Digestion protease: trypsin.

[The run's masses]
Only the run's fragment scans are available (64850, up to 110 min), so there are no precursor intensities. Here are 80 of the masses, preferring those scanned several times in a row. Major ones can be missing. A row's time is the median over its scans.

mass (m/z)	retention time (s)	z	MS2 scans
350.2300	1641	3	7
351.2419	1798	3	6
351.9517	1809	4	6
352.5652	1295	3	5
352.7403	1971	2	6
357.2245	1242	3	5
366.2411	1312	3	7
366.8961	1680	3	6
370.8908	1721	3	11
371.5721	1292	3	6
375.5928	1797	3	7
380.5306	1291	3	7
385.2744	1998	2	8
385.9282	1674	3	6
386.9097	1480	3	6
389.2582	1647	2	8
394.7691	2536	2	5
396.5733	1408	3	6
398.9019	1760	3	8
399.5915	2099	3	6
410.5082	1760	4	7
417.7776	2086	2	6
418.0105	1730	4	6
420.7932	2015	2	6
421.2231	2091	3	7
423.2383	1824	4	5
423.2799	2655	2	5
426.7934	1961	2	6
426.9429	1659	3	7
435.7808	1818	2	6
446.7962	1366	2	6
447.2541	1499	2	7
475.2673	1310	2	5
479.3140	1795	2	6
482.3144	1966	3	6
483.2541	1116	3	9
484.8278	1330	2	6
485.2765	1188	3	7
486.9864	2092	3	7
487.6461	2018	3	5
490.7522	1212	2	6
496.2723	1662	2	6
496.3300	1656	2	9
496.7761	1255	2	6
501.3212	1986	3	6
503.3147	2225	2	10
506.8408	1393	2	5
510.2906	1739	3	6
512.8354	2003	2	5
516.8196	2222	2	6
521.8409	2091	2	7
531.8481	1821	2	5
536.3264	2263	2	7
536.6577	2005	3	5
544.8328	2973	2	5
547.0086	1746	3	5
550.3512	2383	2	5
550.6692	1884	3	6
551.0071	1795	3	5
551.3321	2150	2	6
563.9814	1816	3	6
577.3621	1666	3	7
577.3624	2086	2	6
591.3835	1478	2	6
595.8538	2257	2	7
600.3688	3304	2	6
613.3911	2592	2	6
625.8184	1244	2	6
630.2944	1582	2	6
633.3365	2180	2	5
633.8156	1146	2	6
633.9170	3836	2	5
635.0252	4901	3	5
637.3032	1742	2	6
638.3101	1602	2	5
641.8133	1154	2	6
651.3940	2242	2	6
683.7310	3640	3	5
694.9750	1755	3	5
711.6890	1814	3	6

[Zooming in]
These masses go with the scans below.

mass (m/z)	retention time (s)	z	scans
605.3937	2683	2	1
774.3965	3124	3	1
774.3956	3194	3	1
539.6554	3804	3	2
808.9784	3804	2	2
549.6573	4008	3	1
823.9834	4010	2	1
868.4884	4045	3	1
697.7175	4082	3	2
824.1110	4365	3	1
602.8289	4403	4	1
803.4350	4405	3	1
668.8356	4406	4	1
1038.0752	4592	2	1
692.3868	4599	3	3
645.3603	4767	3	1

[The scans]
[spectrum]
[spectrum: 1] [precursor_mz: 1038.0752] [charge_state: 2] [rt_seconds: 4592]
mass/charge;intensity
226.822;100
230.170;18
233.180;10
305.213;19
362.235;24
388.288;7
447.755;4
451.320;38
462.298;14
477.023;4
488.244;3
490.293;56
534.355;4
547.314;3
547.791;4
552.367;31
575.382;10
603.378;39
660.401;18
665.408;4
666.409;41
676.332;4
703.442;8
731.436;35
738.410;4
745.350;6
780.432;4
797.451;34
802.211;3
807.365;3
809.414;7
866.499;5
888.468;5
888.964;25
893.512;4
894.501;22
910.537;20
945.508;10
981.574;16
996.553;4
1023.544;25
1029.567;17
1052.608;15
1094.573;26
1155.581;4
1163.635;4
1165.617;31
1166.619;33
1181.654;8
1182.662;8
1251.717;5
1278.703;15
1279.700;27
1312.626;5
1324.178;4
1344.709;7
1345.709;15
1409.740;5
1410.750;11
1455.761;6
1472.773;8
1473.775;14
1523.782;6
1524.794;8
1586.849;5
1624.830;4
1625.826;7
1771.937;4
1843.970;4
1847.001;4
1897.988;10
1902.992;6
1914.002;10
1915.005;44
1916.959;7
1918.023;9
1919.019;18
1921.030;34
Fragment annotation: y1 +K(+304.21) at 451.320, y2 +T at 552.367, y3 +N at 666.409, y4 +M at 797.451, y5 +L at 910.537, y6 +A at 981.574, y7 +A at 1052.608, y8 +E at 1181.654, y9 +Y at 1344.709, y11 +GA at 1472.773, b1 +(+304.21)-G at 362.235, b2 +Q at 490.293, b3 +I at 603.378, b4 +G at 660.401, b5 +A at 731.436, b6 +Y at 894.501, b7 +E at 1023.544, b8 +A at 1094.573, b9 +A at 1165.617, b10 +L at 1278.703, b11 +M at 1409.740, b12 +N at 1523.782, b13 +T at 1624.830, y2-H2O at 534.355, y4-NH3 at 780.432, y5-NH3 at 893.512, y8-H2O at 1163.635, a2 at 462.298, a3 at 575.382, a5 at 703.442, a6 at 866.499, parent-NH3++ at 1029.567, intact tag at 305.213, b9 isotope at 1166.619, y8 isotope at 1182.662, b12 isotope at 1524.794, b13 isotope at 1625.826
Assignment: (+304.21)-GQIGAYEAALMNTK(+304.21) [secure, 99%]

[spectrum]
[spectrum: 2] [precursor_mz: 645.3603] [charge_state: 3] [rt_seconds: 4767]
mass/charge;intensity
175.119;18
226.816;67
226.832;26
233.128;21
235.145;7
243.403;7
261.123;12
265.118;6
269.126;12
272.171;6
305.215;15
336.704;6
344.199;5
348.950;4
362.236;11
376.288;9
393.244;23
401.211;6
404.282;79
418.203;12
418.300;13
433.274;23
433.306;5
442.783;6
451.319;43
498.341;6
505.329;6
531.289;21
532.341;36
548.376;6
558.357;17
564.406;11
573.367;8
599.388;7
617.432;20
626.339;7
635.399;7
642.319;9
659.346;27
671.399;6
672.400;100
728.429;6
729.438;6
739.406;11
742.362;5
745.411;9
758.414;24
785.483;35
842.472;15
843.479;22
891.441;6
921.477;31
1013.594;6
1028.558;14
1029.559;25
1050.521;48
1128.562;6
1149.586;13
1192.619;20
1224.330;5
Fragment annotation: y1 +R at 175.119, y3 +QD at 418.203, y4 +I at 531.289, y5 +Q at 659.346, y6 +V at 758.414, y7 +Y at 921.477, y8 +E at 1050.521, y9 +V at 1149.586, b1 +(+304.21)-V at 404.282, b3 +PG at 558.357, b4 +N at 672.400, b5 +L at 785.483, b7 +VE at 1013.594, y5-NH3 at 642.319, a1 at 376.288, int. PGN at 269.126, intact tag at 305.215
Assignment: (+304.21)-VPGNLVEYVQIQDR [secure, 99%]

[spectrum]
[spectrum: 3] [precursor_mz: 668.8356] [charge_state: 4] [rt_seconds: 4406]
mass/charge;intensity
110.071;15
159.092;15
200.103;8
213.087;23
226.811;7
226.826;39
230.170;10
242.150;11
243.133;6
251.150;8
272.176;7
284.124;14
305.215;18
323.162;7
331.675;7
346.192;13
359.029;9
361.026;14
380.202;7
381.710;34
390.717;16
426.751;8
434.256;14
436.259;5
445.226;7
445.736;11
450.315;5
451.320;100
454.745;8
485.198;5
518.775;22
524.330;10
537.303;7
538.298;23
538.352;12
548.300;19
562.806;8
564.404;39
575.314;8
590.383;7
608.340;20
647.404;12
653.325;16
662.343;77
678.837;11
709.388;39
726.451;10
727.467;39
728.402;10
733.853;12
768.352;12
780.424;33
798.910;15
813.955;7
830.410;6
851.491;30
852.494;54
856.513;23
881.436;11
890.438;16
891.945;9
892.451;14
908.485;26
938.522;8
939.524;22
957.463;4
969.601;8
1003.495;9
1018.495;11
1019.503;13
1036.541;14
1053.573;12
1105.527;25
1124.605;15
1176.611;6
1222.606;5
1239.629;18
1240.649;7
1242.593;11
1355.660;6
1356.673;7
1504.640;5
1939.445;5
Fragment annotation: y4 at 538.298, y5 +D at 653.325, y6 +D at 768.352, y7 +L at 881.436, y8 +H at 1018.495, y9 +S at 1105.527, y10 +H at 1242.593, y11 +L at 1355.660, y13++ +IQ at 798.910, y14++ +W at 891.945, y15++ +M at 957.463, b1 +(+304.21)-E at 434.256, b2 +N at 548.300, b3 +N at 662.343, b5 +PM at 890.438, y12-NH3++ at 733.853, imm H at 110.071, imm W at 159.092, intact tag at 305.215, y14++ isotope at 892.451, y8 isotope at 1019.503, y11 isotope at 1356.673
Assignment: (+304.21)-ENNPMWIQLHSHLDDSLYR [secure, 99%]

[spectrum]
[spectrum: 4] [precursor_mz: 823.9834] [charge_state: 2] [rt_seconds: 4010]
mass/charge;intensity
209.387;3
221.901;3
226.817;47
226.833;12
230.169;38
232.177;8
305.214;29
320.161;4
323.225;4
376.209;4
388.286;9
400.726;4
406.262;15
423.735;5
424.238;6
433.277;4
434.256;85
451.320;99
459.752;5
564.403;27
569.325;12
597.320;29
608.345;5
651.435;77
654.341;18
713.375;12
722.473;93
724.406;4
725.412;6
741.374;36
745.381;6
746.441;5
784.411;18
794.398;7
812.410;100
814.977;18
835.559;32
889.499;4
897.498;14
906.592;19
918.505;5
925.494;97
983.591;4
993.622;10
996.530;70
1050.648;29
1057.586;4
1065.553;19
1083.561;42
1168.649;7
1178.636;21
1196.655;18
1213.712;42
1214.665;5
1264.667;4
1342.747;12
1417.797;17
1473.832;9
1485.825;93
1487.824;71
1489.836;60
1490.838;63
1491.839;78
Fragment annotation: y1 +K(+304.21) at 451.320, y2 +L at 564.403, y3 +S at 651.435, y4 +A at 722.473, y5 +I at 835.559, y6 +A at 906.592, y7 +S at 993.622, y8 +G at 1050.648, y9 +Y at 1213.712, b1 +(+304.21)-E at 434.256, b2 +Y at 597.320, b3 +G at 654.341, b4 +S at 741.374, b5 +A at 812.410, b6 +I at 925.494, b7 +A at 996.530, b8 +S at 1083.561, b9 +L at 1196.655, b5-H2O at 794.398, b8-H2O at 1065.553, b9-H2O at 1178.636, a1 at 406.262, a2 at 569.325, a4 at 713.375, a5 at 784.411, a6 at 897.498, a9 at 1168.649, parent-H2O++ at 814.977, intact tag at 305.214
Assignment: (+304.21)-EYGSAIASLK(+304.21) [secure, 99%]

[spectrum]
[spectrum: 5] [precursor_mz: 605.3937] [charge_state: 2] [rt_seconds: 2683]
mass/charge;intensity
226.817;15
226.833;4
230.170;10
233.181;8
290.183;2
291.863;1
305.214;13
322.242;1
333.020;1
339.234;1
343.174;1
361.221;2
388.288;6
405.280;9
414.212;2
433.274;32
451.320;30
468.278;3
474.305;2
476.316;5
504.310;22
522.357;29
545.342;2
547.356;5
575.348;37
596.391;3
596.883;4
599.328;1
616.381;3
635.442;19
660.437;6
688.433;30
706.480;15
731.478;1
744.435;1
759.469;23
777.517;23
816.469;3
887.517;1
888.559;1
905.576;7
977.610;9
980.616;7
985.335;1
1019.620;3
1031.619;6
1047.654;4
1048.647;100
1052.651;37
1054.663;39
Fragment annotation: y1 +K(+304.21) at 451.320, y2 +A at 522.357, y3 +L at 635.442, y4 +A at 706.480, y5 +A at 777.517, b2 +(+304.21)-GA at 433.274, b3 +A at 504.310, b4 +A at 575.348, b5 +L at 688.433, b6 +A at 759.469, a2 at 405.280, a3 at 476.316, a4 at 547.356, a5 at 660.437, a6 at 731.478, parent-H2O++ at 596.391, parent-NH3++ at 596.883, intact tag at 305.214
Assignment: (+304.21)-GAAALAK(+304.21) [favoured, 65%]; alternatively (+304.21)-GAALAAK(+304.21) [outside chance, 5%]; alternatively anything else [outside chance, 30%]

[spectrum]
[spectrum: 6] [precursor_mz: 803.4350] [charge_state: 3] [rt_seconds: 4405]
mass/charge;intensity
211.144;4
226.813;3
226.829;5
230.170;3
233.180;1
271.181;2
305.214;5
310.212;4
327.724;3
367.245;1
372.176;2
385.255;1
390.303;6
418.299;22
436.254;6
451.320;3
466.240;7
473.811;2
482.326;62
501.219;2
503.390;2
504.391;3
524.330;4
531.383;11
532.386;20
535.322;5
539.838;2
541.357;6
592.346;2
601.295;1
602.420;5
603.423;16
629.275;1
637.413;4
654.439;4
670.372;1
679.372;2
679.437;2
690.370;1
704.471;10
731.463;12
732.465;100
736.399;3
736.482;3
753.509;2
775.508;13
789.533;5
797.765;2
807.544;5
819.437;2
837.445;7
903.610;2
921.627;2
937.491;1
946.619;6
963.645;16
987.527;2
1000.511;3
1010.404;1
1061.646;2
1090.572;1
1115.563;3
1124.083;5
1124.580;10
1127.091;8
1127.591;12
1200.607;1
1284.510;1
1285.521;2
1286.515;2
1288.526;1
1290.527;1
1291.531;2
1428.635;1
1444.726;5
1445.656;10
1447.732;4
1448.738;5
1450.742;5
Fragment annotation: y4 at 541.357, y4++ at 271.181, y5 +L at 654.439, y5++ at 327.724, y6 +V at 753.509, y8 +PL at 963.645, y8++ at 482.326, y9++ +D at 539.838, y17++ at 937.491, b1 +(+304.21)-M at 436.254, b2 +V at 535.322, b3 +G at 592.346, b4 +S at 679.372, b5 +G at 736.399, b6 +T at 837.445, b7 +Y at 1000.511, b11 at 1445.656, y4-NH3 at 524.330, y5-NH3 at 637.413, y6-NH3 at 736.482, y8-NH3 at 946.619, y8-NH3++ at 473.811, y9-NH3 at 1061.646, b6-H2O at 819.437, b11-NH3 at 1428.635, parent-NH3+++ at 797.765, int. PLV at 310.212, int. PIR at 367.245, intact tag at 305.214
Assignment: (+304.21)-MVGSGTYNSEDPLVLPIRR [secure, 99%]

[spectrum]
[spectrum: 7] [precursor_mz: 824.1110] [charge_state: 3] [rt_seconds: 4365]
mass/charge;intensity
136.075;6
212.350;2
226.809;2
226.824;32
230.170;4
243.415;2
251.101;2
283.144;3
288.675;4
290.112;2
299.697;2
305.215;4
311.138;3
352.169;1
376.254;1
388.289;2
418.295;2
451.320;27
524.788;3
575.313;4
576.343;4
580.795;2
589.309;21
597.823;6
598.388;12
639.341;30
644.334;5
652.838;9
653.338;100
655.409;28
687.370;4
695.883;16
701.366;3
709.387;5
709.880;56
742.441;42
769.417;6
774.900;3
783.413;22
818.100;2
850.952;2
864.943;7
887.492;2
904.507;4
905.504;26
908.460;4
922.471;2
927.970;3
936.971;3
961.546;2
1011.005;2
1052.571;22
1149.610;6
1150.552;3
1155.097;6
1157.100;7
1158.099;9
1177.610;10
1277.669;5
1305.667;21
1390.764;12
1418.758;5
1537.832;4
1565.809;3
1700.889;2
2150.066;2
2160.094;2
Fragment annotation: y1 +K(+304.21) at 451.320, y2 +F at 598.388, y2++ at 299.697, y3 +G at 655.409, y4 +S at 742.441, y5 +Y at 905.504, y6 +F at 1052.571, b2 +(+304.21)-RD at 576.343, b2++ at 288.675, b5 +NLT at 904.507, b6 +G at 961.546, b7++ +S at 524.788, b8 +E at 1177.610, b8++ at 589.309, b9 +Q at 1305.667, b9++ at 653.338, b10 +I at 1418.758, b10++ at 709.880, b11 +F at 1565.809, b11++ at 783.413, b12++ +Y at 864.943, b13++ +S at 908.460, b14++ +G at 936.971, b5-NH3 at 887.492, b8-NH3++ at 580.795, b9-H2O++ at 644.334, b10-NH3++ at 701.366, b11-NH3++ at 774.900, b14-H2O++ at 927.970, a8 at 1149.610, a9 at 1277.669, a10 at 1390.764, a11 at 1537.832, parent-H2O+++ at 818.100, int. YS at 251.101, int. FY-CO at 283.144, int. FY at 311.138, imm Y at 136.075, intact tag at 305.215
Assignment: (+304.21)-RDNLTGSEQIFYSGFK(+304.21) [secure, 99%]

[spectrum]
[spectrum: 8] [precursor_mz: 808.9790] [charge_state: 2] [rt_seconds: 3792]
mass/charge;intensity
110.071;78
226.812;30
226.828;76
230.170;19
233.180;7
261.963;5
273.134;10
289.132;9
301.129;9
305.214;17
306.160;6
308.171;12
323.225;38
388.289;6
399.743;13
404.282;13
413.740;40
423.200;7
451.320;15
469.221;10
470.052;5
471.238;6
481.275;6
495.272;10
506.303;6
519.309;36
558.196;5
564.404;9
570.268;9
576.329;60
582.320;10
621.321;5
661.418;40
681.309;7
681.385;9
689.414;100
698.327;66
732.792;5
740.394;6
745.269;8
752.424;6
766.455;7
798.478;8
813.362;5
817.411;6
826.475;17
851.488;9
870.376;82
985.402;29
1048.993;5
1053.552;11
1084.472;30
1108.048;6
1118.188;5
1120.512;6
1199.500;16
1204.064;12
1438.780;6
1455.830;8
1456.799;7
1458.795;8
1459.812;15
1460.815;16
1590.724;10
Fragment annotation: y1 +K(+304.21) at 451.320, y2 +I at 564.404, y4 +SD at 766.455, b2 +(+304.21)-YN at 582.320, b3 +V at 681.385, b4 +A at 752.424, b5 +V at 851.488, b7 +SD at 1053.552, y3-H2O at 661.418, intact tag at 305.214
Assignment: (+304.21)-YNVAVSDIK(+304.21) [probable, 90%]

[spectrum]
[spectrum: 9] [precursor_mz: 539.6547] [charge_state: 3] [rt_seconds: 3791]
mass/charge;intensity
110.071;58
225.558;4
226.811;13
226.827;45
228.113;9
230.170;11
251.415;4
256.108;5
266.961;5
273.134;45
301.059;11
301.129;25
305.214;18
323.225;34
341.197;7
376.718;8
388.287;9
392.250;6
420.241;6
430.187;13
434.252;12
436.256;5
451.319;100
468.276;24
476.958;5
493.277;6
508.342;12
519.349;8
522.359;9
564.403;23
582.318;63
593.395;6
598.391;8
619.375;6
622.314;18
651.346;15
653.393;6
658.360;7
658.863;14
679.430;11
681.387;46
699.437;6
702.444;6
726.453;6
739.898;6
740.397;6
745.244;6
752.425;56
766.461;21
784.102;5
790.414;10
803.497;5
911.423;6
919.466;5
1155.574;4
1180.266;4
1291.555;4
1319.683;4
The same neutral mass as scan 8, at another charge and at about the same time. Shared peaks include that scan's b2, b3, b4, y1, y2 and y4.
Fragment annotation: y1 +K(+304.21) at 451.319, y2 +I at 564.403, y3 +D at 679.430, y4 +S at 766.461, b1 +(+304.21)-Y at 468.276, b2 +N at 582.318, b3 +V at 681.387, b4 +A at 752.425, a3 at 653.393, intact tag at 305.214
Assignment: (+304.21)-YNVAVSDIK(+304.21) [secure, 99%]

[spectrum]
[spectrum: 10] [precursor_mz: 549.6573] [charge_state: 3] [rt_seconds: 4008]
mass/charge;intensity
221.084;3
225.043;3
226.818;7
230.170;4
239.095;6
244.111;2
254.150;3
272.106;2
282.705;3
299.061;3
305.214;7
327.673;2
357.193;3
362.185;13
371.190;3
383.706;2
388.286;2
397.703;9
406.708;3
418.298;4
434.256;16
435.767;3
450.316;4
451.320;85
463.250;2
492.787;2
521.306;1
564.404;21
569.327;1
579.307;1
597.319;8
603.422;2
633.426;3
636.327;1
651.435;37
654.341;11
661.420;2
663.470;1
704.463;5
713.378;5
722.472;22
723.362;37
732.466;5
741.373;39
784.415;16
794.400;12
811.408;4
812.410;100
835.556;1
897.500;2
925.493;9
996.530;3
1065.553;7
The same neutral mass as scan 4, at another charge and at about the same time. Shared peaks include scan 4's b5, b6, b7, y1, y2, y3, y4 and y5.
Fragment annotation: y1 +K(+304.21) at 451.320, y2 +L at 564.404, y2++ at 282.705, y3 +S at 651.435, y4 +A at 722.472, y5 +I at 835.556, b1 +(+304.21)-E at 434.256, b2 +Y at 597.319, b3 +G at 654.341, b4 +S at 741.373, b5 +A at 812.410, b6 +I at 925.493, b7 +A at 996.530, y3-H2O at 633.426, y4-H2O at 704.463, b2-H2O at 579.307, b3-H2O at 636.327, b4-H2O at 723.362, b5-H2O at 794.400, b8-H2O at 1065.553, a2 at 569.327, a4 at 713.378, a5 at 784.415, a6 at 897.500, intact tag at 305.214
Assignment: (+304.21)-EYGSAIASLK(+304.21) [secure, 99%]

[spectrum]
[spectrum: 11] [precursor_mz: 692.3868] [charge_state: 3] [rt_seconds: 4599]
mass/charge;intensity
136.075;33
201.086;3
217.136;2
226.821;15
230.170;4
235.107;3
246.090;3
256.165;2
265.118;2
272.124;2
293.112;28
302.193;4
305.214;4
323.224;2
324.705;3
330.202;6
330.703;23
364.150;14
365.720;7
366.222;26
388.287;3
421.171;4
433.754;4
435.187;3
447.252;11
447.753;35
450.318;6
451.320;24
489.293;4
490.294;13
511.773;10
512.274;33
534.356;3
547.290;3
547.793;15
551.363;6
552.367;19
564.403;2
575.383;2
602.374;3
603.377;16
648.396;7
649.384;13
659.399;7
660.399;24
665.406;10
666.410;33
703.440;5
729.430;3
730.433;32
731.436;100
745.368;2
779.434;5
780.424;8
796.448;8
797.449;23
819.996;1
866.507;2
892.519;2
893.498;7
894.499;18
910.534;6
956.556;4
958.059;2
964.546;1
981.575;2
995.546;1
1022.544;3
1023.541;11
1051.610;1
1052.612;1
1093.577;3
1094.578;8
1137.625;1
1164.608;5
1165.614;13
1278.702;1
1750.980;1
Same neutral mass as scan 1, in a different charge state and at about the same time. Recurring here: scan 1's b10, y1, y2, y3, y4, y5, y6 and y7.
Fragment annotation: y1 +K(+304.21) at 451.320, y2 +T at 552.367, y3 +N at 666.410, y4 +M at 797.449, y5 +L at 910.534, y6 +A at 981.575, y7 +A at 1052.612, b2 +(+304.21)-GQ at 490.294, b3 +I at 603.377, b4 +G at 660.399, b5 +A at 731.436, b6 +Y at 894.499, b7 +E at 1023.541, b8 +A at 1094.578, b9 +A at 1165.614, b10 +L at 1278.702, y2-H2O at 534.356, y3-H2O at 648.396, y3-NH3 at 649.384, y3-H2O++ at 324.705, y4-H2O at 779.434, y4-NH3 at 780.424, y5-H2O at 892.519, y6-NH3 at 964.546, a3 at 575.383, a5 at 703.440, a6 at 866.507, a7 at 995.546, a9 at 1137.625, int. EA at 201.086, int. AY at 235.107, int. MN at 246.090, int. AAL at 256.165, int. YE-CO at 265.118, int. EAA at 272.124, int. YE at 293.112, int. AYE at 364.150, int. GAYE at 421.171, int. AYEA at 435.187, imm Y at 136.075, intact tag at 305.214
Assignment: (+304.21)-GQIGAYEAALMNTK(+304.21) [secure, 99%]

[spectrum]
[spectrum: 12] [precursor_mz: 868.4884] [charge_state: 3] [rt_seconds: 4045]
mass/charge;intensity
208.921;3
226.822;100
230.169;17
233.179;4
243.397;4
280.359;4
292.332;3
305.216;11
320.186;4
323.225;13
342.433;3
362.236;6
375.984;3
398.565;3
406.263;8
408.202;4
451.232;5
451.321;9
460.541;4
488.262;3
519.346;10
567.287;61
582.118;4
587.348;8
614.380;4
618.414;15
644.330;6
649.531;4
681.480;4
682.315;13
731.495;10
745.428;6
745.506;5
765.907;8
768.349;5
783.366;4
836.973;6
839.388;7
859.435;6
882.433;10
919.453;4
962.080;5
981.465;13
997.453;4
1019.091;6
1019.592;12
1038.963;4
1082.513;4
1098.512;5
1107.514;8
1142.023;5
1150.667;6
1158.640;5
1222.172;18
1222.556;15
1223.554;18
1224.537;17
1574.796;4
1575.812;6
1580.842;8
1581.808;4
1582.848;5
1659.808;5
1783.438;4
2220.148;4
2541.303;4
Fragment annotation: y5 at 567.287, y6 +N(+0.98) at 682.315, y7 +T at 783.366, y8 +V at 882.433, y9 +D at 997.453, y10 +T at 1098.512, y11++ +K(+304.21) at 765.907, b1 +(+304.21)-T at 406.263, b2 +I at 519.346, b3 +V at 618.414, b4 +I at 731.495, b13++ at 1019.091, intact tag at 305.216, b13++ isotope at 1019.592
Assignment: (+304.21)-TIVIINDK(+304.21)TDVTN(+0.98)GYATR [secure, 99%]

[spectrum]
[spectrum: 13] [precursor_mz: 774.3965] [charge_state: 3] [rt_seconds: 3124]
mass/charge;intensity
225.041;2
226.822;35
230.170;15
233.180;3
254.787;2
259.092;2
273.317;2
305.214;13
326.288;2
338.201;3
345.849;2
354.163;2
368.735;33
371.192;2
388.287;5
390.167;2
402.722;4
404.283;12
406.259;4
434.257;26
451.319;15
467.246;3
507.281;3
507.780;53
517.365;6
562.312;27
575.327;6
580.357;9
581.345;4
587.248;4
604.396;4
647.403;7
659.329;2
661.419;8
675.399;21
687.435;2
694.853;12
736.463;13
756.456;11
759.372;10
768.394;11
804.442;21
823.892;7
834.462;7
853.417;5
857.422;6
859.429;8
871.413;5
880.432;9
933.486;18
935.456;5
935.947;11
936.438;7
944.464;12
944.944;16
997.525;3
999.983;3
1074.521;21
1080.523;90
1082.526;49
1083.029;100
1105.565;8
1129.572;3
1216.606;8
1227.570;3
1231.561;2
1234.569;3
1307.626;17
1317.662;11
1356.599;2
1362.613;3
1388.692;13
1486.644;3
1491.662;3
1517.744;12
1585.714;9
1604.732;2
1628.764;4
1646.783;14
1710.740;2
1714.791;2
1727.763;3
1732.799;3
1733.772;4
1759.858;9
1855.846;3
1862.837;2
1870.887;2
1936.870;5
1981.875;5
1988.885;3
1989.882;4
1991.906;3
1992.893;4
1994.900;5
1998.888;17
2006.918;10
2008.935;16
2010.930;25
Fragment annotation: y1 +K(+304.21) at 451.319, y2 +E at 580.357, y3 +R at 736.463, y3++ at 368.735, y5++ +YD at 507.780, y6 +D at 1129.572, y7 +S at 1216.606, y8 +T at 1317.662, y8++ at 659.329, y9 +A at 1388.692, y9++ at 694.853, y10 +E at 1517.744, y10++ at 759.372, y11 +E at 1646.783, y11++ at 823.892, y12 +I at 1759.858, y12++ at 880.432, y13++ +Q at 944.464, b1 +(+304.21)-Q(+0.98) at 434.257, b2 +Q at 562.312, b3 +I at 675.399, b4 +E at 804.442, b5 +E at 933.486, b7 +AT at 1105.565, b9 +SD at 1307.626, b11 +YD at 1585.714, b12++ +R at 871.413, y4-NH3 at 834.462, y5-NH3 at 997.525, y11-H2O at 1628.764, y13-H2O++ at 935.456, a1 at 406.259, a3 at 647.403, parent-H2O+++ at 768.394, int. EE at 259.092, int. QIE at 371.192, intact tag at 305.214
Assignment: (+304.21)-Q(+0.98)QIEEATSDYDREK(+304.21) [secure, 99%]

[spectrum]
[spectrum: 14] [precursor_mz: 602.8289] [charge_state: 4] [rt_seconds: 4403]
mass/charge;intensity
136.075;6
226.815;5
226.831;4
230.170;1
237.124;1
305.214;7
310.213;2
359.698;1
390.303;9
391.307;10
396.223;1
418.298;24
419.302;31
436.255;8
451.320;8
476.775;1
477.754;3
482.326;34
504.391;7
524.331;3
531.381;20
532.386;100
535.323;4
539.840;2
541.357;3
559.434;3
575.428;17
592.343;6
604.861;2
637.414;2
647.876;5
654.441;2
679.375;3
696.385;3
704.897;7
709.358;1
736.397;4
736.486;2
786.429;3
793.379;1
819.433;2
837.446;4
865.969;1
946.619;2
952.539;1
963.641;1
The same neutral mass as scan 6, at another charge and at about the same time. Shared peaks include that scan's b4, b5, b6, y4, y5, y8, y8++ and y9++.
Fragment annotation: y4 at 541.357, y5 +L at 654.441, y8 +PLV at 963.641, y8++ at 482.326, y9++ +D at 539.840, y11++ +SE at 647.876, y12++ +N at 704.897, y13++ +Y at 786.429, b1 +(+304.21)-M at 436.255, b2 +V at 535.323, b3 +G at 592.343, b4 +S at 679.375, b5 +G at 736.397, b6 +T at 837.446, y4-NH3 at 524.331, y5-NH3 at 637.414, y6-NH3 at 736.486, y8-NH3 at 946.619, y12-NH3++ at 696.385, b6-H2O at 819.433, int. PLV at 310.213, imm Y at 136.075, intact tag at 305.214
Assignment: (+304.21)-MVGSGTYNSEDPLVLPIRR [secure, 99%]

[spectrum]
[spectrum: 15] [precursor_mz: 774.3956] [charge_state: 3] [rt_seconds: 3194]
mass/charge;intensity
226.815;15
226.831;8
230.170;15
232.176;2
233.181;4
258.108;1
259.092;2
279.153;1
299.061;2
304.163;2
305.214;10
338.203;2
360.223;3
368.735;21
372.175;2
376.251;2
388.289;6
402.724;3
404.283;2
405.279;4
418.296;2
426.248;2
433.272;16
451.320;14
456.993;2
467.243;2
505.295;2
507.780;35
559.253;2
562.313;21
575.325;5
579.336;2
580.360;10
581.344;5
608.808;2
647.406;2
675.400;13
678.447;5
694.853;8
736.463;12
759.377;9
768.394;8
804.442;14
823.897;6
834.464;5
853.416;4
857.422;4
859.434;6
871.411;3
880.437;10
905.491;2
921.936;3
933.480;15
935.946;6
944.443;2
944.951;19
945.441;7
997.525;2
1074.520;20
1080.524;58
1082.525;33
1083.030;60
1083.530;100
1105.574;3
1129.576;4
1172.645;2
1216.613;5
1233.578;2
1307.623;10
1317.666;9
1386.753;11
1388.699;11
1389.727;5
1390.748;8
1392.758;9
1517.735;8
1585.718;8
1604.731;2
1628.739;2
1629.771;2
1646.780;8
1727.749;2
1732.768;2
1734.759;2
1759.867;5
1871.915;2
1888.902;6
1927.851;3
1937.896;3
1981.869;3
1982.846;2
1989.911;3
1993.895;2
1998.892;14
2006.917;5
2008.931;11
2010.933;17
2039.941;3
Same precursor as scan 13. A modification may sit on another residue here, which would move the fragments between the two sites. Recurring here: scan 13's y9, y9++, y10, y10++, y11, y11++, y12 and y12++.
Fragment annotation: y1 +K(+304.21) at 451.320, y2 +E at 580.360, y3 +R at 736.463, y3++ at 368.735, y4++ +D at 426.248, y5++ +Y at 507.780, y6 +D at 1129.576, y7 +S at 1216.613, y7++ at 608.808, y8 +T at 1317.666, y9 +A at 1388.699, y9++ at 694.853, y10 +E at 1517.735, y10++ at 759.377, y11 +E at 1646.780, y11++ at 823.897, y12 +I at 1759.867, y12++ at 880.437, y13 +Q(+0.98) at 1888.902, y13++ at 944.951, b1 +(+304.21)-Q at 433.272, b2 +Q(+0.98) at 562.313, b3 +I at 675.400, b4 +E at 804.442, b5 +E at 933.480, b7 +AT at 1105.574, b9 +SD at 1307.623, b11 +YD at 1585.718, b12++ +R at 871.411, b13++ +E at 935.946, y3-NH3++ at 360.223, y4-NH3 at 834.464, y5-NH3 at 997.525, y11-NH3 at 1629.771, a1 at 405.279, a3 at 647.406, a5 at 905.491, parent-H2O+++ at 768.394, int. Q(+0.98)IE at 372.175, intact tag at 305.214
Assignment: (+304.21)-QQ(+0.98)IEEATSDYDREK(+304.21) [probable, 95%]

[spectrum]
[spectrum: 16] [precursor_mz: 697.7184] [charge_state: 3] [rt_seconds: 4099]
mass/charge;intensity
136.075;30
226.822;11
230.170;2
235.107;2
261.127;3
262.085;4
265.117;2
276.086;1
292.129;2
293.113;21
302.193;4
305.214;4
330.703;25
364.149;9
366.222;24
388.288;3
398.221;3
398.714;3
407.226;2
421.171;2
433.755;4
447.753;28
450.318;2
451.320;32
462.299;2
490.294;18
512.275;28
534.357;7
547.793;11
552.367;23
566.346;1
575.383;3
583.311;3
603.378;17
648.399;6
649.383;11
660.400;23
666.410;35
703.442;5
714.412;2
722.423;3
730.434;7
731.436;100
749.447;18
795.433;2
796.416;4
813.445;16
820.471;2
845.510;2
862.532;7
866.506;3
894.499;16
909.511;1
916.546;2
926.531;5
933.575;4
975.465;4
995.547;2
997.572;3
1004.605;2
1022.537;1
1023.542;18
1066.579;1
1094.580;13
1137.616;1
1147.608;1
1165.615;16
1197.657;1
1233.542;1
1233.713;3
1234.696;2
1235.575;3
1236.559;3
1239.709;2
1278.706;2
Against scan 11, this peptide measures about 15.99 Da heavier. The peaks in common include scan 11's b6, b7, b8, b9, b10, y1, y2 and y3. Moved by the same mass: scan 11's y4 to 813.445, y5 to 926.531, y6 to 997.572.
Fragment annotation: y1 +K(+304.21) at 451.320, y2 +T at 552.367, y3 +N at 666.410, y4 +M(+15.99) at 813.445, y4++ at 407.226, y5 +L at 926.531, y6 +A at 997.572, b2 +(+304.21)-GQ at 490.294, b3 +I at 603.378, b4 +G at 660.400, b5 +A at 731.436, b6 +Y at 894.499, b7 +E at 1023.542, b8 +A at 1094.580, b9 +A at 1165.615, b10 +L at 1278.706, y2-H2O at 534.357, y3-H2O at 648.399, y3-NH3 at 649.383, y4-CH4SO at 749.447, y4-H2O at 795.433, y4-NH3 at 796.416, y4-H2O++ at 398.221, y4-NH3++ at 398.714, y5-CH4SO at 862.532, y5-NH3 at 909.511, y6-CH4SO at 933.575, y7-CH4SO at 1004.605, b5-NH3 at 714.412, b9-H2O at 1147.608, a2 at 462.299, a3 at 575.383, a5 at 703.442, a6 at 866.506, a7 at 995.547, a8 at 1066.579, a9 at 1137.616, int. AY at 235.107, int. LM(+15.99) at 261.127, int. M(+15.99)N at 262.085, int. YE-CO at 265.117, int. GAY at 292.129, int. YE at 293.113, int. AYE at 364.149, int. GAYE at 421.171, imm Y at 136.075, intact tag at 305.214
Assignment: (+304.21)-GQIGAYEAALM(+15.99)NTK(+304.21) [secure, 99%]

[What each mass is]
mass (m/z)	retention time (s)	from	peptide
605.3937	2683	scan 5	(+304.21)-GAAALAK(+304.21) (uncertain)
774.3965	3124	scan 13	(+304.21)-Q(+0.98)QIEEATSDYDREK(+304.21)
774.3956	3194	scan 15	(+304.21)-QQ(+0.98)IEEATSDYDREK(+304.21)
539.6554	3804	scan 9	(+304.21)-YNVAVSDIK(+304.21)
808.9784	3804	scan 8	(+304.21)-YNVAVSDIK(+304.21)
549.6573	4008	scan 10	(+304.21)-EYGSAIASLK(+304.21)
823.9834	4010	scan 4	(+304.21)-EYGSAIASLK(+304.21)
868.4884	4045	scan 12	(+304.21)-TIVIINDK(+304.21)TDVTN(+0.98)GYATR
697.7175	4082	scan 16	(+304.21)-GQIGAYEAALM(+15.99)NTK(+304.21)
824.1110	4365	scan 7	(+304.21)-RDNLTGSEQIFYSGFK(+304.21)
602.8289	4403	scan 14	(+304.21)-MVGSGTYNSEDPLVLPIRR
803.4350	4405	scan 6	(+304.21)-MVGSGTYNSEDPLVLPIRR
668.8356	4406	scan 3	(+304.21)-ENNPMWIQLHSHLDDSLYR
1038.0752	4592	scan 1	(+304.21)-GQIGAYEAALMNTK(+304.21)
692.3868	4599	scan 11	(+304.21)-GQIGAYEAALMNTK(+304.21)
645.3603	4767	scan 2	(+304.21)-VPGNLVEYVQIQDR